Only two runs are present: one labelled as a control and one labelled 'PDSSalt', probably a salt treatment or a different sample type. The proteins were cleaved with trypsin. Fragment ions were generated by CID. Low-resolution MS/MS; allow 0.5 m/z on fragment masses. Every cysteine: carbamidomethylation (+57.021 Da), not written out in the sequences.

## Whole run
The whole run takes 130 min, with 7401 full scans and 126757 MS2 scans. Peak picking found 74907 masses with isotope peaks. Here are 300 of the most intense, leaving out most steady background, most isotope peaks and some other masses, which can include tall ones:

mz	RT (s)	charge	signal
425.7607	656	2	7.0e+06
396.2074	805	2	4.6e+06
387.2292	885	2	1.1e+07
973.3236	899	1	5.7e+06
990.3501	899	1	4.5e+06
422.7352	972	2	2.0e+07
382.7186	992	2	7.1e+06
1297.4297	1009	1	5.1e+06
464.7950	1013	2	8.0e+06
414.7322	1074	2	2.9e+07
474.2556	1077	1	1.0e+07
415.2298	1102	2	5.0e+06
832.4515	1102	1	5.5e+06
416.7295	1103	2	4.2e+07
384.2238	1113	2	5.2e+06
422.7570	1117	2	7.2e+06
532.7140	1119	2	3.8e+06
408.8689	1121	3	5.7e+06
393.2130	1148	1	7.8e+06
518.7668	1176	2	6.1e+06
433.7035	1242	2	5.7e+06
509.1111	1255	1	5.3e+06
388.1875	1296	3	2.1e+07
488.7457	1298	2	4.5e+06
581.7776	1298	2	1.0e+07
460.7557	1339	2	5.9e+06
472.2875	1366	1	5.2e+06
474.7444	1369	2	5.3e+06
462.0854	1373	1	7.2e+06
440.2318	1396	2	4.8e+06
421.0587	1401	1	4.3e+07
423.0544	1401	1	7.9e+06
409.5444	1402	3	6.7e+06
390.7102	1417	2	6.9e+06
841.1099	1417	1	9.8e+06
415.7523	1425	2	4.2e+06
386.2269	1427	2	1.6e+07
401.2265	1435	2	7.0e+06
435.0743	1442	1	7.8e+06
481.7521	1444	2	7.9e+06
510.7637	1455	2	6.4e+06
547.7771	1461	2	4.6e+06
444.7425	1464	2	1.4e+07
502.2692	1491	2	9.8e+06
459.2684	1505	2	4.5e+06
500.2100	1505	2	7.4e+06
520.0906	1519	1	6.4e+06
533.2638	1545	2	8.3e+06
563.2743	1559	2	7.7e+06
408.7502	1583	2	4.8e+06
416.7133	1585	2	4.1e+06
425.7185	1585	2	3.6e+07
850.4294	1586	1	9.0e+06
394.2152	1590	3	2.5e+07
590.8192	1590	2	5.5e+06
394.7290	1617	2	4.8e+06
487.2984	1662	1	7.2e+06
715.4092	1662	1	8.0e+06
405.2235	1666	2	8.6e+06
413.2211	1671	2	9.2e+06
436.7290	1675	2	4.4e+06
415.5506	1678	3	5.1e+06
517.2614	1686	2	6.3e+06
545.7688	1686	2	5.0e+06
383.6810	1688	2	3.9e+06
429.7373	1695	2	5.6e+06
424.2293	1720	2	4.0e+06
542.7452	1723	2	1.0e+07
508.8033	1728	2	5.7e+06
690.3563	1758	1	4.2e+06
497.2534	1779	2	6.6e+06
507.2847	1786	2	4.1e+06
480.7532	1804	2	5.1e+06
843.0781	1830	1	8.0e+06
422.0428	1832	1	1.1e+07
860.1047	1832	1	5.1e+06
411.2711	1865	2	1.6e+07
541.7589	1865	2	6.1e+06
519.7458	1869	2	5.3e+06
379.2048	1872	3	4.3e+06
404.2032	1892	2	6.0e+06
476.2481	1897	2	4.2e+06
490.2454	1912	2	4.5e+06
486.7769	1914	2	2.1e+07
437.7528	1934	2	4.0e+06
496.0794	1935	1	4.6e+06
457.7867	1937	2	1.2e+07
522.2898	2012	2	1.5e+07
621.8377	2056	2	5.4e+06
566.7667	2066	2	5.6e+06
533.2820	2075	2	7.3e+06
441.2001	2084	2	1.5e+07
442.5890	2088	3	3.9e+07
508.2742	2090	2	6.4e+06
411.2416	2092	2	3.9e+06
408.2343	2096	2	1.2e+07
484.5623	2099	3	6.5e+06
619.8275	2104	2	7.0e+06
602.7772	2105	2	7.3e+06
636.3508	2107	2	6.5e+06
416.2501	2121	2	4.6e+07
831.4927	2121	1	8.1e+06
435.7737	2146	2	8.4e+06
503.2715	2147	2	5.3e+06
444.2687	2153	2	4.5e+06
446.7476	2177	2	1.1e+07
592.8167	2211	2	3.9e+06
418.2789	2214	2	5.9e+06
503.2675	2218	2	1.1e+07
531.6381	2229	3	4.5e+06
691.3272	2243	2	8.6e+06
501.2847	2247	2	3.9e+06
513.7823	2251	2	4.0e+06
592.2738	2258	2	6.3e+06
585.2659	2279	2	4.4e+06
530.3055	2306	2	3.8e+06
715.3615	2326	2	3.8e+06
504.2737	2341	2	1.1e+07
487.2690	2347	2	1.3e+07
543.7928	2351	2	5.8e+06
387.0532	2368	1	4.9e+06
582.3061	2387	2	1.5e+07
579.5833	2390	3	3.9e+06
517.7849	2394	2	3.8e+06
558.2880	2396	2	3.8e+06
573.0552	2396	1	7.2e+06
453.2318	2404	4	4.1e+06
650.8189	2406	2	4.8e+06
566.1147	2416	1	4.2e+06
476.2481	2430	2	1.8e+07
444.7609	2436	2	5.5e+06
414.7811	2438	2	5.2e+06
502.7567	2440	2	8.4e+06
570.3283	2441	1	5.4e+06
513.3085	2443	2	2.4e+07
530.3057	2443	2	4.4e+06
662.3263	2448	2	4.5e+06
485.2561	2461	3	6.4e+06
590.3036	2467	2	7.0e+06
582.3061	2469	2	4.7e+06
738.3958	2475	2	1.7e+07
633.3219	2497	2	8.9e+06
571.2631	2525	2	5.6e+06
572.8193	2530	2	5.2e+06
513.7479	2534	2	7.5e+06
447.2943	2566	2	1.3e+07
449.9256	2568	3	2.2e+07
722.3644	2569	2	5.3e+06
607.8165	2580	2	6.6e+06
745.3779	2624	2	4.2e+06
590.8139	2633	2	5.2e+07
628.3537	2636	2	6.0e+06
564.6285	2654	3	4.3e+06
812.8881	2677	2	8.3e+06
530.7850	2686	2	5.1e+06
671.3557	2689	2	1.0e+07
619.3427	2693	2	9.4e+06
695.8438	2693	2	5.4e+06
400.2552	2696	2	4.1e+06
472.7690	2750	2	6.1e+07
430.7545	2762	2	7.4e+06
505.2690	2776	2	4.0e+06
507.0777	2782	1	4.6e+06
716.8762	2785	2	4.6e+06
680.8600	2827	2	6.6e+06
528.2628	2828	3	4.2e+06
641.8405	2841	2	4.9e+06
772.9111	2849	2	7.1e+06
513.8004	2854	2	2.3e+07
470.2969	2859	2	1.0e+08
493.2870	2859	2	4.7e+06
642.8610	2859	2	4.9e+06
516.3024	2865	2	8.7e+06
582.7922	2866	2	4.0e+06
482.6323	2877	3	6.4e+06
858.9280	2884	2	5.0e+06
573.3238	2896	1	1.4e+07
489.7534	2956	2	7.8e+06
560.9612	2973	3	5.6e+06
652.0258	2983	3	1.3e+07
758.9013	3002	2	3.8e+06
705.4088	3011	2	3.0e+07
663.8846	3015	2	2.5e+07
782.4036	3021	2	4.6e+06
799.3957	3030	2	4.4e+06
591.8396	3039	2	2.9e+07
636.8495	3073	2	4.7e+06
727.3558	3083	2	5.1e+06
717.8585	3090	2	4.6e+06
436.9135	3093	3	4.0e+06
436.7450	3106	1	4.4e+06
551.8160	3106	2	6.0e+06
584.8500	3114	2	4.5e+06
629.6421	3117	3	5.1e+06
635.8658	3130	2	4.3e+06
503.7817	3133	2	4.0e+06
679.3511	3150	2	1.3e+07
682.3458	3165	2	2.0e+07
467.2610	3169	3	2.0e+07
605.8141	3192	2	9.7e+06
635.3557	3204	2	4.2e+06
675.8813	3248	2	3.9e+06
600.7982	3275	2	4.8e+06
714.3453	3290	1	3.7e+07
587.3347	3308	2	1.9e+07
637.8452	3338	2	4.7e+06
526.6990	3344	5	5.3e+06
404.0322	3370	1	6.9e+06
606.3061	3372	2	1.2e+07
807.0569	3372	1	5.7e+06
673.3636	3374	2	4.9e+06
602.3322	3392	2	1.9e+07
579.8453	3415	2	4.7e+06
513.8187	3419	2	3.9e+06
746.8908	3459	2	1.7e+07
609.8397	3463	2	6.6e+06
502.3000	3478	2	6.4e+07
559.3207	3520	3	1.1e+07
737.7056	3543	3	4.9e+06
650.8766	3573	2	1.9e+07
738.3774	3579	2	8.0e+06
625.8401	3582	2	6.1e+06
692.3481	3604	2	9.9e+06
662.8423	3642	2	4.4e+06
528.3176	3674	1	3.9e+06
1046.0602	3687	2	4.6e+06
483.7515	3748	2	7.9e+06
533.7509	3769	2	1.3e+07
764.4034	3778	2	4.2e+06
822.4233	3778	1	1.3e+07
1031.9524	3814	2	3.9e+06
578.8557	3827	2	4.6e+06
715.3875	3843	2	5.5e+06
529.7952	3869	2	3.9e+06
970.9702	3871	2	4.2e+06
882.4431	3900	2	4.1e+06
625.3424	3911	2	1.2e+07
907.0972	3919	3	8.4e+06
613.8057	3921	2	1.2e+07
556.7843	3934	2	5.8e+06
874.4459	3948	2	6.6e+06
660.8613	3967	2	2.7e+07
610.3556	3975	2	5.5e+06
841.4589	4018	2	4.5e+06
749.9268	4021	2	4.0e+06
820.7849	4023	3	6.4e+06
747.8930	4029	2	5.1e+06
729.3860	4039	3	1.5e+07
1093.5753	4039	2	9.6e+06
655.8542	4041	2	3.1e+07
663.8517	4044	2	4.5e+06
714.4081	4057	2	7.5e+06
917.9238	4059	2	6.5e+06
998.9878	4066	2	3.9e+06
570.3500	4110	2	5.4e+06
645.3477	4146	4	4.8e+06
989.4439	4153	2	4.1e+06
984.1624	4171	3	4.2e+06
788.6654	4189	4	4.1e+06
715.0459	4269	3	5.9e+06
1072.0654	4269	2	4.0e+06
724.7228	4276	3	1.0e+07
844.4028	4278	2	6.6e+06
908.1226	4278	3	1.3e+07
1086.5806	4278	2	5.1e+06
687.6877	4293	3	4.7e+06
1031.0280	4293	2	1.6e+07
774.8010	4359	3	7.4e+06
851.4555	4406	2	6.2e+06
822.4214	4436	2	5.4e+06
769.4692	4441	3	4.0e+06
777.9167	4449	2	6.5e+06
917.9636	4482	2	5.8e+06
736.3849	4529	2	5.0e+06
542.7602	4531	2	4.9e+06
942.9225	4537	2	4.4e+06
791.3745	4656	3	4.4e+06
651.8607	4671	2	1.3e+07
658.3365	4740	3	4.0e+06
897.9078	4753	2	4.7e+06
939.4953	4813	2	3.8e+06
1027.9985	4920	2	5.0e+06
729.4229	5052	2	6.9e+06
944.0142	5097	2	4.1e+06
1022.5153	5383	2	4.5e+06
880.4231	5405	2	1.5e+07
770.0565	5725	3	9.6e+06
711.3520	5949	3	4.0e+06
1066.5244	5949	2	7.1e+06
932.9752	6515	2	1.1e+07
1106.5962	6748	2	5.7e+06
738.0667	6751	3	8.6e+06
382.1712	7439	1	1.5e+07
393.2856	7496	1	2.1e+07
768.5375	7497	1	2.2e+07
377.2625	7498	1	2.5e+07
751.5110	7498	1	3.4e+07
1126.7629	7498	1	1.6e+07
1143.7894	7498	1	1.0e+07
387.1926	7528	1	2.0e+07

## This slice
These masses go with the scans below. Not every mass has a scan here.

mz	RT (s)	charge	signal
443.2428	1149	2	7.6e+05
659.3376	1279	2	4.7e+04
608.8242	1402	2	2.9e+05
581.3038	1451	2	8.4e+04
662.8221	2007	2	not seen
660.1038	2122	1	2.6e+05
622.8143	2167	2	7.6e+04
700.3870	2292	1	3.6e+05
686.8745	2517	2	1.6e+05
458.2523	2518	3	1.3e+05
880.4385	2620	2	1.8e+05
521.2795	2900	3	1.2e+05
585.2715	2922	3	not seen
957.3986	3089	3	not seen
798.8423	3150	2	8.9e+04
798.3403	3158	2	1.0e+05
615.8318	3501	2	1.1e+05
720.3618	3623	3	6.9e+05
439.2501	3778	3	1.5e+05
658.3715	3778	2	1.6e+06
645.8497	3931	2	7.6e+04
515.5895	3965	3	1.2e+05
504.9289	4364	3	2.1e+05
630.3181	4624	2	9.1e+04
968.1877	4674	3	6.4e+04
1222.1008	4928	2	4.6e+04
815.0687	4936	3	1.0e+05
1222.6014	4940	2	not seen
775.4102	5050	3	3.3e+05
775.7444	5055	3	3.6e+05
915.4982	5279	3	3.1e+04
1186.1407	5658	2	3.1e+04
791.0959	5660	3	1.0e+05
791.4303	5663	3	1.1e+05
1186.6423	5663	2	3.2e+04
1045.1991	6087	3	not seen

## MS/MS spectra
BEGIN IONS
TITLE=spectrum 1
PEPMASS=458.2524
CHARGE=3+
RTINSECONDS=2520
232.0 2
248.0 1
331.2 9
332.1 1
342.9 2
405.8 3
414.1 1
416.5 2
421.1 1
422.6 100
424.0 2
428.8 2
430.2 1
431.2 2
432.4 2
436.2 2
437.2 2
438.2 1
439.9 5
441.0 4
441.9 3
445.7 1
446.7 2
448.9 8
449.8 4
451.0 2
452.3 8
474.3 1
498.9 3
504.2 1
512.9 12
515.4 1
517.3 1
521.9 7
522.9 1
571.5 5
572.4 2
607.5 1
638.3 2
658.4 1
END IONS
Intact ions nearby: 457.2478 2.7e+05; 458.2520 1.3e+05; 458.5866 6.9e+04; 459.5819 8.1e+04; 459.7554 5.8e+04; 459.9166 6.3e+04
Candidate sequences: {"KLQEELDSVVGR": 0.90}
Peak labels:
- 331.2: y3
- 452.3: p-H2O^3
- 512.9: b9-H2O^2
- 521.9: b9^2
- 571.5: b10^2

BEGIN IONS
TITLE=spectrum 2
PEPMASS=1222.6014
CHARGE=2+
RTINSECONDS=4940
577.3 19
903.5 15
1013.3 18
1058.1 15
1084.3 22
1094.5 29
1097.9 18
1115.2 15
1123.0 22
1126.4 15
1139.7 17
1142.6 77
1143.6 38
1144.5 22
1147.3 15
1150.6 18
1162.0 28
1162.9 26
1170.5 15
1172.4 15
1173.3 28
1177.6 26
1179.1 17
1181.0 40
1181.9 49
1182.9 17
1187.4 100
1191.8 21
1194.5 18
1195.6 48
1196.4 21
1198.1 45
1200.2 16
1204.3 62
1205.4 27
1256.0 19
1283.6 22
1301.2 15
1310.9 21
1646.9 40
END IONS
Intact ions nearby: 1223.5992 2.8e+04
Candidate sequences: {"ENLDLSDLNSSLPAAAAALSAEDR selected as M+1": 0.60, "another sequence or form": 0.40}
Peak labels:
- 577.3: y5
- 903.5: y9
- 1142.6: y12
- 1143.6: y12 M+1
- 1170.5: b11-H2O
- 1283.6: b12-H2O

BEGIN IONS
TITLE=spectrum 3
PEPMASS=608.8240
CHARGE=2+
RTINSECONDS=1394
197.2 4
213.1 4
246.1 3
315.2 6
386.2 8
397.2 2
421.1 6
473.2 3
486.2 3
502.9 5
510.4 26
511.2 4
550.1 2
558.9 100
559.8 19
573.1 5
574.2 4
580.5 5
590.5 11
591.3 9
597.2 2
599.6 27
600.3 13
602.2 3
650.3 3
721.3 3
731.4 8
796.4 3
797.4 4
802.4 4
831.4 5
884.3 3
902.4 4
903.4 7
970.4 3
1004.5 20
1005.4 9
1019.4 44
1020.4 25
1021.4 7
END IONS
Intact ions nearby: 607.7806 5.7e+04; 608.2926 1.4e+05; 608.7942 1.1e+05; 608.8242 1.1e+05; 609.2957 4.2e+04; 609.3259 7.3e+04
Candidate sequences: {"IVTTAEESAPAK": 0.99}
Peak labels:
- 213.1: b2
- 315.2: y3
- 386.2: y4
- 397.2: b4-H2O
- 473.2: y5
- 486.2: b5
- 502.9: y10^2
- 599.6: p-H2O^2
- 602.2: y6
- 731.4: y7
- 802.4: y8
- 831.4: b8
- 884.3: b9-H2O
- 902.4: b9
- 903.4: y9
- 1004.5: y10
- 1005.4: y10 M+1

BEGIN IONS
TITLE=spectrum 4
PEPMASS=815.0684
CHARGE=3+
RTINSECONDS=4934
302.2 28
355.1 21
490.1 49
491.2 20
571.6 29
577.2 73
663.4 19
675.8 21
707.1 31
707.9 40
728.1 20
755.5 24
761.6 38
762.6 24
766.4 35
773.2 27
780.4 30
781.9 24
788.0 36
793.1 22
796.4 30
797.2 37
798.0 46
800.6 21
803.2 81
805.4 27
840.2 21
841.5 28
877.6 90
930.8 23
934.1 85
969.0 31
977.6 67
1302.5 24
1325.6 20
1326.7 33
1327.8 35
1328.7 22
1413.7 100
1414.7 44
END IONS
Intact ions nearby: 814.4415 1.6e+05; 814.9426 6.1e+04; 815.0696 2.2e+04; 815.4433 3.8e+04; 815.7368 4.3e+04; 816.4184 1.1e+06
Candidate sequences: {"ENLDLSDLNSSLPAAAAALSAEDR": 0.60, "another sequence or form": 0.40}
Peak labels:
- 490.1: y4
- 491.2: y4 M+1
- 571.6: y12^2
- 577.2: y5
- 761.6: y7
- 762.6: y7 M+1
- 877.6: b18^2
- 934.1: b19^2
- 977.6: b20^2
- 1325.6: y14-NH3

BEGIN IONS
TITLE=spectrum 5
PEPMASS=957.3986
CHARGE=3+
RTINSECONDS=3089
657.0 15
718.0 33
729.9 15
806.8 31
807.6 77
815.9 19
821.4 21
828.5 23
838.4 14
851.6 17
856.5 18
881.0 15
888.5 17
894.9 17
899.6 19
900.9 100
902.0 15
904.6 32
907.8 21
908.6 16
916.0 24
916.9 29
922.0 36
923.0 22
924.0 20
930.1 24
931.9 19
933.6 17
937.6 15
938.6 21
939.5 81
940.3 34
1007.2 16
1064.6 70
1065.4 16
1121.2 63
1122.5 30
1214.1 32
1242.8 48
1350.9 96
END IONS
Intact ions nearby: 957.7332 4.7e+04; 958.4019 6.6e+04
Candidate sequences: {"AVSEGWLDSSYESSGAN[Deamidated]GSVQDDDHEK": 0.60, "another sequence or form": 0.40}
Peak labels:
- 838.4: y16^2
- 900.9: y25^3
- 1007.2: y19^2
- 1064.6: y20^2
- 1121.2: y21^2
- 1214.1: y22^2
- 1242.8: y23^2
- 1350.9: y25^2

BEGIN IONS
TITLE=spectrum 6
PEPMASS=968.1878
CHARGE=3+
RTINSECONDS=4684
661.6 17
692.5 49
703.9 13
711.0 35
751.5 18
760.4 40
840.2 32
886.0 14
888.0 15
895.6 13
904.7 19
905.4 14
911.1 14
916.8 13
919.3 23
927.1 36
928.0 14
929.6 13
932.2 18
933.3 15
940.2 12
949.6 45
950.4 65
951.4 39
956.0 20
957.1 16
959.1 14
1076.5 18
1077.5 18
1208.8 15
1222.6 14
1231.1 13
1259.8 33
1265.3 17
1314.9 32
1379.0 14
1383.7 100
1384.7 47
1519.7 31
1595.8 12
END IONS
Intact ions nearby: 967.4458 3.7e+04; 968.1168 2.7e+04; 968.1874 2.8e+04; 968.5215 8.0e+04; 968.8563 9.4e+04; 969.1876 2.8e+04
Candidate sequences: {"IHANSITDVVAVEAVPLDQIDQSLVQK": 0.90}
Peak labels:
- 692.5: y12^2
- 711.0: b14^2
- 751.5: b15-H2O^2
- 760.4: b15^2
- 927.1: y17^2
- 1208.8: b23^2
- 1265.3: b24^2
- 1314.9: b25^2
- 1379.0: b26^2
- 1383.7: y12
- 1384.7: y12 M+1
- 1519.7: b15

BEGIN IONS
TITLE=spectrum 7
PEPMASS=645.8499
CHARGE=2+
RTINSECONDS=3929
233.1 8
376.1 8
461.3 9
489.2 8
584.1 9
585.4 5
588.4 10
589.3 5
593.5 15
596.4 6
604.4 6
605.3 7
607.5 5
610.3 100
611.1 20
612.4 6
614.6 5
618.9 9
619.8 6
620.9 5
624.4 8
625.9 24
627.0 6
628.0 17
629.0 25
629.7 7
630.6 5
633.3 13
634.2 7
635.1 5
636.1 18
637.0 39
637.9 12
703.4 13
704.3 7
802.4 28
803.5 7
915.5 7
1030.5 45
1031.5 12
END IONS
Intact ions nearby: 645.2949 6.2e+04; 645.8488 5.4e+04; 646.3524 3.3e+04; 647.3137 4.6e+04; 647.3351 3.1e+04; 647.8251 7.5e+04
Candidate sequences: {"FIDIVNEVVDK": 0.99}
Peak labels:
- 233.1: a2
- 376.1: b3
- 461.3: a4
- 489.2: b4
- 588.4: b5
- 637.0: p-H2O^2
- 703.4: y6
- 704.3: y6 M+1
- 802.4: y7
- 803.5: y7 M+1
- 915.5: y8
- 1030.5: y9
- 1031.5: y9 M+1

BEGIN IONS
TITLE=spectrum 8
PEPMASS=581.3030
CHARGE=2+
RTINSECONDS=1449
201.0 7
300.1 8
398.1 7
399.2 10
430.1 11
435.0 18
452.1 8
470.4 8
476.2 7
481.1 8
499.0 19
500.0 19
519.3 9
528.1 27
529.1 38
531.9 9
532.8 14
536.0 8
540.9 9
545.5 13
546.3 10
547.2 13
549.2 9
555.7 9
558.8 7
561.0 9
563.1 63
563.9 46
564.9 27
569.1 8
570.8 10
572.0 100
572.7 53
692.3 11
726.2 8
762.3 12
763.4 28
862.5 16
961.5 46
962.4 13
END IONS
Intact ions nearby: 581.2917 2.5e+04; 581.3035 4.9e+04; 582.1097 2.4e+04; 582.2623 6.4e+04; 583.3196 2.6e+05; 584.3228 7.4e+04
Candidate sequences: {"TVVVAEEEGTK": 0.99}
Peak labels:
- 201.0: b2
- 300.1: b3
- 399.2: b4
- 470.4: b5
- 481.1: y9^2
- 563.1: y5
- 572.0: p-H2O^2
- 692.3: y6
- 763.4: y7
- 862.5: y8
- 961.5: y9
- 962.4: y9 M+1

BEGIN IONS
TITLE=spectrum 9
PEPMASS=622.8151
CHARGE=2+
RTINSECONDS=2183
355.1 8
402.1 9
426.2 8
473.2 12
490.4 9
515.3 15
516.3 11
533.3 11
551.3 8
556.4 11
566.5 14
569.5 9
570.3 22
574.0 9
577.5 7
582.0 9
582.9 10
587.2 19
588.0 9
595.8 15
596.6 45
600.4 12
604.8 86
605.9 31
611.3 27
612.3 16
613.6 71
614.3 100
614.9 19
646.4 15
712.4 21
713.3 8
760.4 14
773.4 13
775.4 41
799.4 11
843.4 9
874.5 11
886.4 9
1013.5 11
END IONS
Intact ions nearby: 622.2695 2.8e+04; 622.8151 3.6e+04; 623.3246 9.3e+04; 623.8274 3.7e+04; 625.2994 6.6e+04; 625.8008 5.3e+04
Candidate sequences: {"[Acetyl]-AASSSSPAAAAVGR": 0.99}
Peak labels:
- 473.2: y5
- 515.3: b6-H2O
- 533.3: b6
- 566.5: y13^2
- 613.6: p-H2O^2
- 712.4: y8
- 713.3: y8 M+1
- 799.4: y9
- 843.4: b10
- 886.4: y10
- 1013.5: b12

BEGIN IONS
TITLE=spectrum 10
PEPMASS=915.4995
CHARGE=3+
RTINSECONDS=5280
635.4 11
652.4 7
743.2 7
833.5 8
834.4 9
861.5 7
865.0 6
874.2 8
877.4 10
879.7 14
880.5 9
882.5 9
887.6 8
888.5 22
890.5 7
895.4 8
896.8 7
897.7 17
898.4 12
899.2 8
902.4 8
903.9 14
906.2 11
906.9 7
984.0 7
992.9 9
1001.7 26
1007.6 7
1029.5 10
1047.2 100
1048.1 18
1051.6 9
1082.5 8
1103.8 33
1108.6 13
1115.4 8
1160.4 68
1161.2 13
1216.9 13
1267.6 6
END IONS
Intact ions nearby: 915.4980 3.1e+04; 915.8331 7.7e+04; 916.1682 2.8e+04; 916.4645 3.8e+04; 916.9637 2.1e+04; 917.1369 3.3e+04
Candidate sequences: {"NPTILLPNQSDDISHLALDIGGSLIK": 0.90}
Peak labels:
- 635.4: b6-NH3
- 652.4: b6
- 834.4: y16^2
- 877.4: y17^2
- 898.4: y9-NH3
- 1029.5: b19^2
- 1047.2: y20^2
- 1103.8: y21^2
- 1160.4: y22^2
- 1216.9: y23^2

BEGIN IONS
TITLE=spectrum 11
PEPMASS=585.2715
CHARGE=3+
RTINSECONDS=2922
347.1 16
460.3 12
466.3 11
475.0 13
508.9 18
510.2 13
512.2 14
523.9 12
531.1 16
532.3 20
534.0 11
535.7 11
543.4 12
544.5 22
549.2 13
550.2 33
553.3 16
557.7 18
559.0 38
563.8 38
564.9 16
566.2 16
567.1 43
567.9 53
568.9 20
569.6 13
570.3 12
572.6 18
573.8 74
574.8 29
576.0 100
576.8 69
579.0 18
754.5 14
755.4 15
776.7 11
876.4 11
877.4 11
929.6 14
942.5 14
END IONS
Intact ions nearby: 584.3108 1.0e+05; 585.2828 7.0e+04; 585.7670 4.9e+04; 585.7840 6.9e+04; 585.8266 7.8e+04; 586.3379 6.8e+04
Candidate sequences: unassigned

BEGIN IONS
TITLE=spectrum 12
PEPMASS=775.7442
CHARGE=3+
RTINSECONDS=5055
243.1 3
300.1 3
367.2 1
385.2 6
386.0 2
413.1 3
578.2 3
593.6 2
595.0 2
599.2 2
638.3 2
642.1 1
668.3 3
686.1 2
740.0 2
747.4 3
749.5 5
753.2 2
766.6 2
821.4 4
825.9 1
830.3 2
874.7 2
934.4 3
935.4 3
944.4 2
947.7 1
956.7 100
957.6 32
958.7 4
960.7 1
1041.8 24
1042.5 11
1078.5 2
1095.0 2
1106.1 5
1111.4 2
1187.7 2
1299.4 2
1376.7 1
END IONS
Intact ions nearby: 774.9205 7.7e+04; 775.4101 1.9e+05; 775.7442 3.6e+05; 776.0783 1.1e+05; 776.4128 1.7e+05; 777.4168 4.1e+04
Candidate sequences: {"LEGIPGVLFVLPDSYVDPEHK selected as M+1": 0.90}
Peak labels:
- 243.1: b2
- 300.1: b3
- 385.2: a4
- 638.3: a7
- 956.7: y17^2 or b18^2
- 1041.8: y19^2
- 1106.1: y20^2
- 1299.4: y11

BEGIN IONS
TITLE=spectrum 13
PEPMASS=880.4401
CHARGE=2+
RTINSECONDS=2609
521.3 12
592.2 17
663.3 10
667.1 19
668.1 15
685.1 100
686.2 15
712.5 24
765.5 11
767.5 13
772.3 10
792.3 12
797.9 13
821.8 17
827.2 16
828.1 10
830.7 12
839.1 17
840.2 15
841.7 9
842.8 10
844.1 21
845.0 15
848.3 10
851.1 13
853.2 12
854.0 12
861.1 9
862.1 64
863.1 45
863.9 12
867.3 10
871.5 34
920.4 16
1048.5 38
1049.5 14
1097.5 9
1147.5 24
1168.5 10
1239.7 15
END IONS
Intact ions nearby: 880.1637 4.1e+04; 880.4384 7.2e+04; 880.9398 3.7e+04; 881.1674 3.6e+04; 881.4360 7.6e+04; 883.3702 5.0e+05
Candidate sequences: {"LLEEQVQQEAASSAEK": 0.99}
Peak labels:
- 521.3: y5
- 592.2: y6
- 663.3: y7
- 712.5: b6
- 767.5: y14^2
- 792.3: y8
- 871.5: p-H2O^2
- 920.4: y9
- 1048.5: y10
- 1049.5: y10 M+1
- 1097.5: b9
- 1147.5: y11
- 1168.5: b10
- 1239.7: b11

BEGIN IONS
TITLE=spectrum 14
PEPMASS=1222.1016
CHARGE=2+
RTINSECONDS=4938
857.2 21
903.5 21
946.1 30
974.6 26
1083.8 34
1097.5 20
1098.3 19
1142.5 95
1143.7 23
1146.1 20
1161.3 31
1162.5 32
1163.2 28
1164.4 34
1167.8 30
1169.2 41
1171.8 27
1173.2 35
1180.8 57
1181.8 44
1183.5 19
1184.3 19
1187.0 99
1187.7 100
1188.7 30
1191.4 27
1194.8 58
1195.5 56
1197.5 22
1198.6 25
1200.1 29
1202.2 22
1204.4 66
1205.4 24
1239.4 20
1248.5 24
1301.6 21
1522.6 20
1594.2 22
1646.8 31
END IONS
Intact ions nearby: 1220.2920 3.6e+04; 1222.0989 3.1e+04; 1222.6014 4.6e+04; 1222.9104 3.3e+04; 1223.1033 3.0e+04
Candidate sequences: {"ENLDLSDLNSSLPAAAAALSAEDR": 0.60, "another sequence or form": 0.40}
Peak labels:
- 903.5: y9
- 974.6: y10
- 1142.5: y12
- 1143.7: y12 M+1
- 1301.6: b12

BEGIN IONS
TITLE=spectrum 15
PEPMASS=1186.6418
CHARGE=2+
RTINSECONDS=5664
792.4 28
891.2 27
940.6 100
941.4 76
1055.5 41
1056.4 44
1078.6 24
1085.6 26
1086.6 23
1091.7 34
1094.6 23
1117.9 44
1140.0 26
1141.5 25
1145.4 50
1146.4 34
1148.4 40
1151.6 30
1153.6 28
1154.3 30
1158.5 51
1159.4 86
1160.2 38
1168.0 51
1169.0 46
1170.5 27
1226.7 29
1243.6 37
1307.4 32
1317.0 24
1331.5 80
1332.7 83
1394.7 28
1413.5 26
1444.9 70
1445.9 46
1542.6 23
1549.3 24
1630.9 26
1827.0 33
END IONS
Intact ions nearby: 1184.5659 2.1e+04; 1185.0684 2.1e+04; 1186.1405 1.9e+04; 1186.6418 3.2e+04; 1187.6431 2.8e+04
Candidate sequences: {"EAVLQTVSVIFEDPGVQDLLAK selected as M+1": 0.90}
Peak labels:
- 940.6: y9
- 941.4: y9 M+1
- 1055.5: y10
- 1170.5: b11-NH3
- 1331.5: y12
- 1413.5: b13-H2O
- 1444.9: y13
- 1445.9: y13 M+1
- 1630.9: y15

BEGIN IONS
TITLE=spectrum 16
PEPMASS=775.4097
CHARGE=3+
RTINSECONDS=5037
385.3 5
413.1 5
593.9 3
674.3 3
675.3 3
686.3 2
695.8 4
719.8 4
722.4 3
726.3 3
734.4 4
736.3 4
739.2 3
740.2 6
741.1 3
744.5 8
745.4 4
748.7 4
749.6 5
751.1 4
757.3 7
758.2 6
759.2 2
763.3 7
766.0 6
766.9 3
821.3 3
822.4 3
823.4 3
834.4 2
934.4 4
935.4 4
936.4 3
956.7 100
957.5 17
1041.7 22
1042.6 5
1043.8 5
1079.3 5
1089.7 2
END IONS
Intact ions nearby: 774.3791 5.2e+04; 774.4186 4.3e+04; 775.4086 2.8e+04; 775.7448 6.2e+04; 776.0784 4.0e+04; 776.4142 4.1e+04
Candidate sequences: {"LEGIPGVLFVLPDSYVDPEHK": 0.40, "another sequence or form": 0.60}
Peak labels:
- 593.9: y10^2
- 956.7: y17^2 or b18^2
- 1041.7: y19^2

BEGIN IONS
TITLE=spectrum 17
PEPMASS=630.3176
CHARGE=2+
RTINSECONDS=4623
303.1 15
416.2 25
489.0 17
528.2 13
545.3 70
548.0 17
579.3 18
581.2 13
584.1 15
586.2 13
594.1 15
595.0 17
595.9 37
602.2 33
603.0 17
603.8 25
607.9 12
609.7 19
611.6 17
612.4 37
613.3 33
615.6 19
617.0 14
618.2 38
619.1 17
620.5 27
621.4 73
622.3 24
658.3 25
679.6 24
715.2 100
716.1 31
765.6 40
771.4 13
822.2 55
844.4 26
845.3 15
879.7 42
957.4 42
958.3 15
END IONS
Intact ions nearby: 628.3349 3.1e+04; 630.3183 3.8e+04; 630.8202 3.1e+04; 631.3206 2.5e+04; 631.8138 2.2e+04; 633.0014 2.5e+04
Candidate sequences: {"[Acetyl]-MDAELLELQR": 0.99}
Peak labels:
- 303.1: y2
- 416.2: y3
- 528.2: y4-NH3
- 545.3: y4
- 602.2: b5
- 621.4: p-H2O^2
- 658.3: y5
- 771.4: y6
- 844.4: b7
- 845.3: b7 M+1
- 957.4: b8
- 958.3: b8 M+1

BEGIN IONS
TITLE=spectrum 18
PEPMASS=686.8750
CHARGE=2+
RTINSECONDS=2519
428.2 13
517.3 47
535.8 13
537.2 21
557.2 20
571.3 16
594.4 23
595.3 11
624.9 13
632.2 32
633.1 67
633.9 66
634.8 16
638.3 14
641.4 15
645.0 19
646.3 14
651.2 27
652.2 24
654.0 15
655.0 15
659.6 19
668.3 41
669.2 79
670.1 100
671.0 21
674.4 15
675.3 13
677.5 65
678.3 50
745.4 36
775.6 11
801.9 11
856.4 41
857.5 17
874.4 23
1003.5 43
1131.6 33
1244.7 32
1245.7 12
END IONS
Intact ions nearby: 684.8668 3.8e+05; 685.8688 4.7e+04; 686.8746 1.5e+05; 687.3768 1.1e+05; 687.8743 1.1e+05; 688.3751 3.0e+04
Candidate sequences: {"KLQEELDSVVGR": 0.99}
Peak labels:
- 517.3: y5
- 571.3: b10^2
- 632.2: y6
- 745.4: y7
- 856.4: b7
- 857.5: b7 M+1
- 874.4: y8
- 1003.5: y9
- 1131.6: y10
- 1244.7: y11
- 1245.7: y11 M+1

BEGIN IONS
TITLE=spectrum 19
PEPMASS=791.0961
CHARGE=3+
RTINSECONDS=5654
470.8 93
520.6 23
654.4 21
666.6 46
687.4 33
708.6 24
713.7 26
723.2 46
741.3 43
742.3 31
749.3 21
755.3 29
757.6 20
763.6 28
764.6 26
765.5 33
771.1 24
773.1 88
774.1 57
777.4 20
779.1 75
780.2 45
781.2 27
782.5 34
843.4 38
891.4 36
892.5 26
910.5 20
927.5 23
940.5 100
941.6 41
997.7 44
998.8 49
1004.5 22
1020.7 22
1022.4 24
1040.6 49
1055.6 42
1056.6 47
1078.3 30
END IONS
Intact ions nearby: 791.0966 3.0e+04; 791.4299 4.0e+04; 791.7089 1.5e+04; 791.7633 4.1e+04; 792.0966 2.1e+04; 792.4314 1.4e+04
Candidate sequences: {"EAVLQTVSVIFEDPGVQDLLAK": 0.90}
Peak labels:
- 470.8: y9^2
- 666.6: y12^2
- 687.4: y6
- 723.2: y13^2
- 741.3: b7
- 763.6: y14-H2O^2
- 843.4: y8 or b16^2
- 910.5: b9-NH3
- 927.5: b9
- 940.5: y9
- 941.6: y9 M+1
- 1040.6: b10
- 1055.6: y10

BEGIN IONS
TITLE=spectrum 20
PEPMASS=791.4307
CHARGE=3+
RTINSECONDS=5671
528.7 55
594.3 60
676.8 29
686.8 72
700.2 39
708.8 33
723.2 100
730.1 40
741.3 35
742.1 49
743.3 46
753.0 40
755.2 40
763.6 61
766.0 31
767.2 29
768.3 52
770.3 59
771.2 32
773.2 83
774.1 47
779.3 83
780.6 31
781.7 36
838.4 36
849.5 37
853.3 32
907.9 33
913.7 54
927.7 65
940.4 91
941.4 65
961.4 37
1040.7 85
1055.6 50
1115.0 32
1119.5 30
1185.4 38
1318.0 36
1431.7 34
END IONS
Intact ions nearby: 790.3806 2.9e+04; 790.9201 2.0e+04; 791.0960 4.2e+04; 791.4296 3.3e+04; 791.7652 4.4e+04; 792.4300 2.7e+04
Candidate sequences: {"EAVLQTVSVIFEDPGVQDLLAK selected as M+1": 0.55, "another sequence or form": 0.45}
Peak labels:
- 594.3: b11^2
- 723.2: y13^2
- 927.7: b9
- 940.4: y9
- 941.4: y9 M+1
- 1040.7: b10
- 1055.6: y10
- 1431.7: b13

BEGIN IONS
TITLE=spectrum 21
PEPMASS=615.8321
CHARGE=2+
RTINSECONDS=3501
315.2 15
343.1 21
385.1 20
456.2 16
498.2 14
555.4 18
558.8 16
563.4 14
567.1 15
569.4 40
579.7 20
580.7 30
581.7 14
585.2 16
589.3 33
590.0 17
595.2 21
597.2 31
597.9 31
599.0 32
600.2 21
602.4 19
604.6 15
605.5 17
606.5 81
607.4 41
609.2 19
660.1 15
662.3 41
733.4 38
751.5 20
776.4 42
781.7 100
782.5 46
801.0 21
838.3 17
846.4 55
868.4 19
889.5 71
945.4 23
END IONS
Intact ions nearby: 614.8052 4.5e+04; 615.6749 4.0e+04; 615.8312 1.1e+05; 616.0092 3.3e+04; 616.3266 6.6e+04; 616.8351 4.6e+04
Candidate sequences: {"DGLVLAGLESEK": 0.99}
Peak labels:
- 385.1: b4
- 498.2: b5
- 569.4: b6
- 606.5: p-H2O^2
- 662.3: y6
- 733.4: y7
- 846.4: y8
- 868.4: b9
- 945.4: y9

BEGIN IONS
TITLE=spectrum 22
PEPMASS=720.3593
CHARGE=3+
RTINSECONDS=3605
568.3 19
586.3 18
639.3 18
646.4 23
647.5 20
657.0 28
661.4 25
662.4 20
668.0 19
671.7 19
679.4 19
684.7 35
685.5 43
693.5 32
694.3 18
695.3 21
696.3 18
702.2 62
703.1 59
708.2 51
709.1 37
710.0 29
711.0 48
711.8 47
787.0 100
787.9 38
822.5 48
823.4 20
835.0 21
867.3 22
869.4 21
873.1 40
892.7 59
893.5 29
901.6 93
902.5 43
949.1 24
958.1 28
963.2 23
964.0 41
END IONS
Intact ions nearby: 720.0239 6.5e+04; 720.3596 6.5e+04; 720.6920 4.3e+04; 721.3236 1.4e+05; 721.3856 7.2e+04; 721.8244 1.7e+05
Candidate sequences: {"DGALGTAGAPIHMVASETGQFK selected as M+1": 0.90}
Peak labels:
- 568.3: b7-H2O
- 586.3: b7
- 639.3: y19^3
- 646.4: b14^2
- 787.0: y15^2
- 822.5: y16^2
- 867.3: y8
- 869.4: b19^2
- 873.1: y17^2
- 901.6: y18^2
- 958.1: y19^2

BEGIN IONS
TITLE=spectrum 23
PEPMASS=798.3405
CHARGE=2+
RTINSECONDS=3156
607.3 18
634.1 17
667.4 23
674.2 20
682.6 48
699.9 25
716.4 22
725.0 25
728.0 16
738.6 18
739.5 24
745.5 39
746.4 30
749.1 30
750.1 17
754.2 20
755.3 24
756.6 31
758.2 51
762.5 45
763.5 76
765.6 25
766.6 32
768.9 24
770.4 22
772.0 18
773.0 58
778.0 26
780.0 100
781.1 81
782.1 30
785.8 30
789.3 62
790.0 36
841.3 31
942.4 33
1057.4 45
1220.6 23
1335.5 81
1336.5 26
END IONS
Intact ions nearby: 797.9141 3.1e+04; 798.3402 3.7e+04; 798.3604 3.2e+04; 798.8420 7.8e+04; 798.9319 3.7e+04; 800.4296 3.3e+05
Candidate sequences: {"FIDYDTSFSEDEK": 0.99}
Peak labels:
- 607.3: y5
- 725.0: y12^2
- 754.2: y6
- 755.3: b6
- 789.3: p-H2O^2
- 841.3: y7
- 942.4: y8
- 1057.4: y9
- 1220.6: y10
- 1335.5: y11
- 1336.5: y11 M+1

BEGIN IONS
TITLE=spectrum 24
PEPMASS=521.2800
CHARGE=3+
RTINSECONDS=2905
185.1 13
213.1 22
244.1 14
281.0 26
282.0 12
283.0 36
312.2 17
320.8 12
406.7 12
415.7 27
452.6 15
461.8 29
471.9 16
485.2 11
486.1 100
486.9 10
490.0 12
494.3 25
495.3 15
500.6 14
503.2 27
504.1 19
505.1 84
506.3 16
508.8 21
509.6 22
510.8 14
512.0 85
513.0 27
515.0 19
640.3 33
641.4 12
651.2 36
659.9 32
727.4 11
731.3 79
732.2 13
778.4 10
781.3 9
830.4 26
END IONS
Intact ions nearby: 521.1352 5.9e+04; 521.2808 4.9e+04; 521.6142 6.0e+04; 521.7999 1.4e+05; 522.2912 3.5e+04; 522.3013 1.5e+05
Candidate sequences: {"FKPVFDTSPAIDPK": 0.90}
Peak labels:
- 244.1: y2
- 452.6: b8-H2O^2
- 461.8: b8^2
- 515.0: p-H2O^3
- 640.3: y6
- 641.4: y6 M+1
- 659.9: b12^2

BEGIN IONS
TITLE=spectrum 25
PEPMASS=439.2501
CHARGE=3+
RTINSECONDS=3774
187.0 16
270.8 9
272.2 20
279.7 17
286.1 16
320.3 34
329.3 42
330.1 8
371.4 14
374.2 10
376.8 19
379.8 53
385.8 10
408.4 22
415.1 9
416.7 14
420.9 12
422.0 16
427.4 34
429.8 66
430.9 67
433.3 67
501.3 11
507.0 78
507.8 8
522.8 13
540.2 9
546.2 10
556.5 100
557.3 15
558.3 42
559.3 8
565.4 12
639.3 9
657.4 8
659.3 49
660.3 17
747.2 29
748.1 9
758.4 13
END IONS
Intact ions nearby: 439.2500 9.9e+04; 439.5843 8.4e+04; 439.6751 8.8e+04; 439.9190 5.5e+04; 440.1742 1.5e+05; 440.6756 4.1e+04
Candidate sequences: {"ADVFLLVGTQPR": 0.99}
Peak labels:
- 187.0: b2
- 272.2: y2
- 279.7: y5^2
- 286.1: b3
- 329.3: y6^2
- 376.8: y7-H2O^2
- 379.8: b7^2
- 385.8: y7^2
- 408.4: b8^2
- 415.1: b4-H2O
- 501.3: y4
- 522.8: b10^2
- 540.2: y5-H2O
- 546.2: b5
- 558.3: y5
- 559.3: y5 M+1
- 565.4: y10^2
- 639.3: y6-H2O
- 657.4: y6
- 659.3: b6
- 660.3: b6 M+1
- 758.4: b7

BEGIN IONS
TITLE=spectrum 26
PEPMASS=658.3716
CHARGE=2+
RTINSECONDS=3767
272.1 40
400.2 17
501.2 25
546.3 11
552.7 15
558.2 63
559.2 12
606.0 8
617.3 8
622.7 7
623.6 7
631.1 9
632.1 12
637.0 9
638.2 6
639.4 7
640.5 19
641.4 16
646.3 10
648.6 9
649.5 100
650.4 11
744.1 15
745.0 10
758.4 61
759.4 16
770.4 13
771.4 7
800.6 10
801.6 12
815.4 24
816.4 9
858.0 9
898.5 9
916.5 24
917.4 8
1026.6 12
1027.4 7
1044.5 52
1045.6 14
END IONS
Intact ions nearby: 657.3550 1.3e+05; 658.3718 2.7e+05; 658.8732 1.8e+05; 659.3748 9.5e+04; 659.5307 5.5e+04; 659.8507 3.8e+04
Same neutral mass as scan 25, in a different charge state and at about the same time. Recurring here: scan 25's b5, b7, y2, y4 and y5.
Candidate sequences: {"ADVFLLVGTQPR": 0.99}
Peak labels:
- 272.1: y2
- 400.2: y3
- 501.2: y4
- 546.3: b5
- 558.2: y5
- 559.2: y5 M+1
- 622.7: y11^2
- 639.4: y6-H2O
- 649.5: p-H2O^2
- 758.4: b7
- 759.4: b7 M+1
- 770.4: y7
- 771.4: y7 M+1
- 815.4: b8
- 816.4: b8 M+1
- 898.5: b9-H2O
- 916.5: b9
- 917.4: b9 M+1
- 1026.6: b10-H2O
- 1044.5: b10
- 1045.6: b10 M+1

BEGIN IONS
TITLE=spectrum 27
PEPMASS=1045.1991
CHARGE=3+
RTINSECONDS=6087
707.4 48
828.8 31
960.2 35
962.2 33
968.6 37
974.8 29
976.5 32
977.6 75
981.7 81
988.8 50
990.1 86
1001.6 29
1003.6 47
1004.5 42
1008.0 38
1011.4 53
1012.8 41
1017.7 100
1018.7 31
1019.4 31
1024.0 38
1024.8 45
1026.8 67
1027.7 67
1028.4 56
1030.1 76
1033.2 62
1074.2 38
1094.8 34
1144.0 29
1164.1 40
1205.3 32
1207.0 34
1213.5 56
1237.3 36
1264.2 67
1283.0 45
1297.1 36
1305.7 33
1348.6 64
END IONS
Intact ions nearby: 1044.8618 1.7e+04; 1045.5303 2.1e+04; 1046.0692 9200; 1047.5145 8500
Candidate sequences: {"DNAVQTESSTYNSGTFVGLLAGLVTTSSIAK selected as M+2": 0.45, "another sequence or form": 0.55}
Peak labels:
- 707.4: y7
- 968.6: y20^2
- 976.5: y10
- 1144.0: y23^2
- 1213.5: b24^2

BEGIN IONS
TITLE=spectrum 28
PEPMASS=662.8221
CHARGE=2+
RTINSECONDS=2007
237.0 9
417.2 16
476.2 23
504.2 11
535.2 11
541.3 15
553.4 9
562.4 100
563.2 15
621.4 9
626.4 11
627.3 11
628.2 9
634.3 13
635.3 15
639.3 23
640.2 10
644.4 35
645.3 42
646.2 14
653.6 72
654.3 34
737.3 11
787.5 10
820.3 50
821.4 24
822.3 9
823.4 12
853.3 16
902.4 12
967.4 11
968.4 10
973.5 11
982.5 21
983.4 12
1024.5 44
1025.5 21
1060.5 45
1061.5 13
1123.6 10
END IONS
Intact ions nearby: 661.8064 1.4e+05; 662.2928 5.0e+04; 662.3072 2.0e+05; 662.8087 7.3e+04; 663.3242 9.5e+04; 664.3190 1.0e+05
Candidate sequences: {"TYSADQLEAAQK": 0.90}
Peak labels:
- 237.0: a2
- 417.2: y4
- 653.6: p-H2O^2
- 787.5: y7
- 902.4: y8
- 973.5: y9
- 1060.5: y10
- 1061.5: y10 M+1

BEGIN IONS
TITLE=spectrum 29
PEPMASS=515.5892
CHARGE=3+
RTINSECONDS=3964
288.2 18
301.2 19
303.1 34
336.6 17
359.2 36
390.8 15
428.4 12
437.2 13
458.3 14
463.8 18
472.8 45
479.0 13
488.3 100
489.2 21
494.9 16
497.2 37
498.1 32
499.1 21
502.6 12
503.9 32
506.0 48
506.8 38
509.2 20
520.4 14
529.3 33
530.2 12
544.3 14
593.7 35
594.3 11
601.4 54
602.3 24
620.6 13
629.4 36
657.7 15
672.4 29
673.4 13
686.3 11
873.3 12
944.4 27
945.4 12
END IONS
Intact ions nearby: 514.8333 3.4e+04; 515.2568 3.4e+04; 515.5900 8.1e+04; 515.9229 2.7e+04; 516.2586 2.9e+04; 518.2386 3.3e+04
Candidate sequences: {"DDLNTDAQALEALR": 0.99}
Peak labels:
- 288.2: y2
- 301.2: y5^2
- 359.2: y3
- 428.4: b8-H2O^2
- 437.2: b8^2
- 458.3: b4
- 463.8: b9-H2O^2
- 472.8: b9^2
- 488.3: y4
- 489.2: y4 M+1
- 520.4: b10-H2O^2
- 529.3: b10^2
- 544.3: y10^2
- 593.7: b11^2
- 601.4: y5 or y11^2
- 629.4: b12^2
- 672.4: y6
- 673.4: y6 M+1
- 686.3: b13^2
- 873.3: b8
- 944.4: b9
- 945.4: b9 M+1

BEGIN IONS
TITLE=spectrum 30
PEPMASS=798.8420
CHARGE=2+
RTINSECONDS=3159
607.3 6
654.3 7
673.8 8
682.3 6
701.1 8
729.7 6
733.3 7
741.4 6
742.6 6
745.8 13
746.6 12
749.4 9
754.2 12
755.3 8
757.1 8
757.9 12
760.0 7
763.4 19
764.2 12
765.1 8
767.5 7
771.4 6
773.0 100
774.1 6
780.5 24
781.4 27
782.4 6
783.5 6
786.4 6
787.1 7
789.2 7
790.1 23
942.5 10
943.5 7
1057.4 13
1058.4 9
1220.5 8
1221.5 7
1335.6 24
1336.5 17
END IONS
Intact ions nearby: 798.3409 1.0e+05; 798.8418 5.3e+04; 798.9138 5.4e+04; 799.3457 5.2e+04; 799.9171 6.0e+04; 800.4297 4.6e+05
Candidate sequences: {"FIDYDTSFSEDEK selected as M+1": 0.99}
Peak labels:
- 607.3: y5
- 654.3: b5
- 754.2: y6
- 942.5: y8
- 943.5: y8 M+1
- 1057.4: y9
- 1220.5: y10
- 1221.5: y10 M+1
- 1335.6: y11
- 1336.5: y11 M+1

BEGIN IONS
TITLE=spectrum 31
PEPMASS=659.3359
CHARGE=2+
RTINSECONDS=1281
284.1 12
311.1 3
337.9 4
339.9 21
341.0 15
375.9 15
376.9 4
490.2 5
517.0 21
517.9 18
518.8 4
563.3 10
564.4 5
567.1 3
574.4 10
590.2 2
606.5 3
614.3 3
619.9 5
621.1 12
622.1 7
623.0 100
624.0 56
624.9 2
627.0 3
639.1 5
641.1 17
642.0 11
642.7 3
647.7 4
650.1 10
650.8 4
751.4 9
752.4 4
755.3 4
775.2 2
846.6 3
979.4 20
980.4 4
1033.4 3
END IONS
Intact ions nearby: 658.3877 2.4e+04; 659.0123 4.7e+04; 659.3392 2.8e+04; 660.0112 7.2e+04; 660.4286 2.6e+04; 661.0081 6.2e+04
Candidate sequences: {"LGPAPGAASSSSSTK": 0.60, "another sequence or form": 0.40}
Peak labels:
- 311.1: a4
- 490.2: y11^2
- 517.0: y12-H2O^2
- 574.4: y13^2
- 650.1: p-H2O^2
- 979.4: y11
- 980.4: y11 M+1
- 1033.4: y12-NH3

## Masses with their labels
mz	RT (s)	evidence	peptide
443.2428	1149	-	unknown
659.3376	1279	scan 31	LGPAPGAASSSSSTK (uncertain)
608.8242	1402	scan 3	IVTTAEESAPAK
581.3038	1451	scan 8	TVVVAEEEGTK
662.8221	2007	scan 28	TYSADQLEAAQK
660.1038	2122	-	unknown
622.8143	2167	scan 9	[Acetyl]-AASSSSPAAAAVGR
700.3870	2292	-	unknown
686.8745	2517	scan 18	KLQEELDSVVGR
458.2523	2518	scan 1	KLQEELDSVVGR
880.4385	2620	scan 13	LLEEQVQQEAASSAEK
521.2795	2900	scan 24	FKPVFDTSPAIDPK
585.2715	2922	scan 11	unknown
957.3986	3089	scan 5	AVSEGWLDSSYESSGAN[Deamidated]GSVQDDDHEK (uncertain)
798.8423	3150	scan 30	FIDYDTSFSEDEK selected as M+1
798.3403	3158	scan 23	FIDYDTSFSEDEK
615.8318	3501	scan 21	DGLVLAGLESEK
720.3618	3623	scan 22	DGALGTAGAPIHMVASETGQFK selected as M+1
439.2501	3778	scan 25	ADVFLLVGTQPR
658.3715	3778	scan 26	ADVFLLVGTQPR
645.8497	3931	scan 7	FIDIVNEVVDK
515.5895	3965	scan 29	DDLNTDAQALEALR
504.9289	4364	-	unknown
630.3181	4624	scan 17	[Acetyl]-MDAELLELQR
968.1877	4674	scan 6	IHANSITDVVAVEAVPLDQIDQSLVQK
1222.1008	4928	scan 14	ENLDLSDLNSSLPAAAAALSAEDR (uncertain)
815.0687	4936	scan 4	ENLDLSDLNSSLPAAAAALSAEDR (uncertain)
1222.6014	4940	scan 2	ENLDLSDLNSSLPAAAAALSAEDR selected as M+1 (uncertain)
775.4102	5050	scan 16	LEGIPGVLFVLPDSYVDPEHK (only a guess)
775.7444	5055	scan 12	LEGIPGVLFVLPDSYVDPEHK selected as M+1
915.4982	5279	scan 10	NPTILLPNQSDDISHLALDIGGSLIK
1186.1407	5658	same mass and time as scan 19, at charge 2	EAVLQTVSVIFEDPGVQDLLAK
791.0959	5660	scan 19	EAVLQTVSVIFEDPGVQDLLAK
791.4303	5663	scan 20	EAVLQTVSVIFEDPGVQDLLAK selected as M+1 (uncertain)
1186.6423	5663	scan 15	EAVLQTVSVIFEDPGVQDLLAK selected as M+1
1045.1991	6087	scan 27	DNAVQTESSTYNSGTFVGLLAGLVTTSSIAK selected as M+2 (only a guess)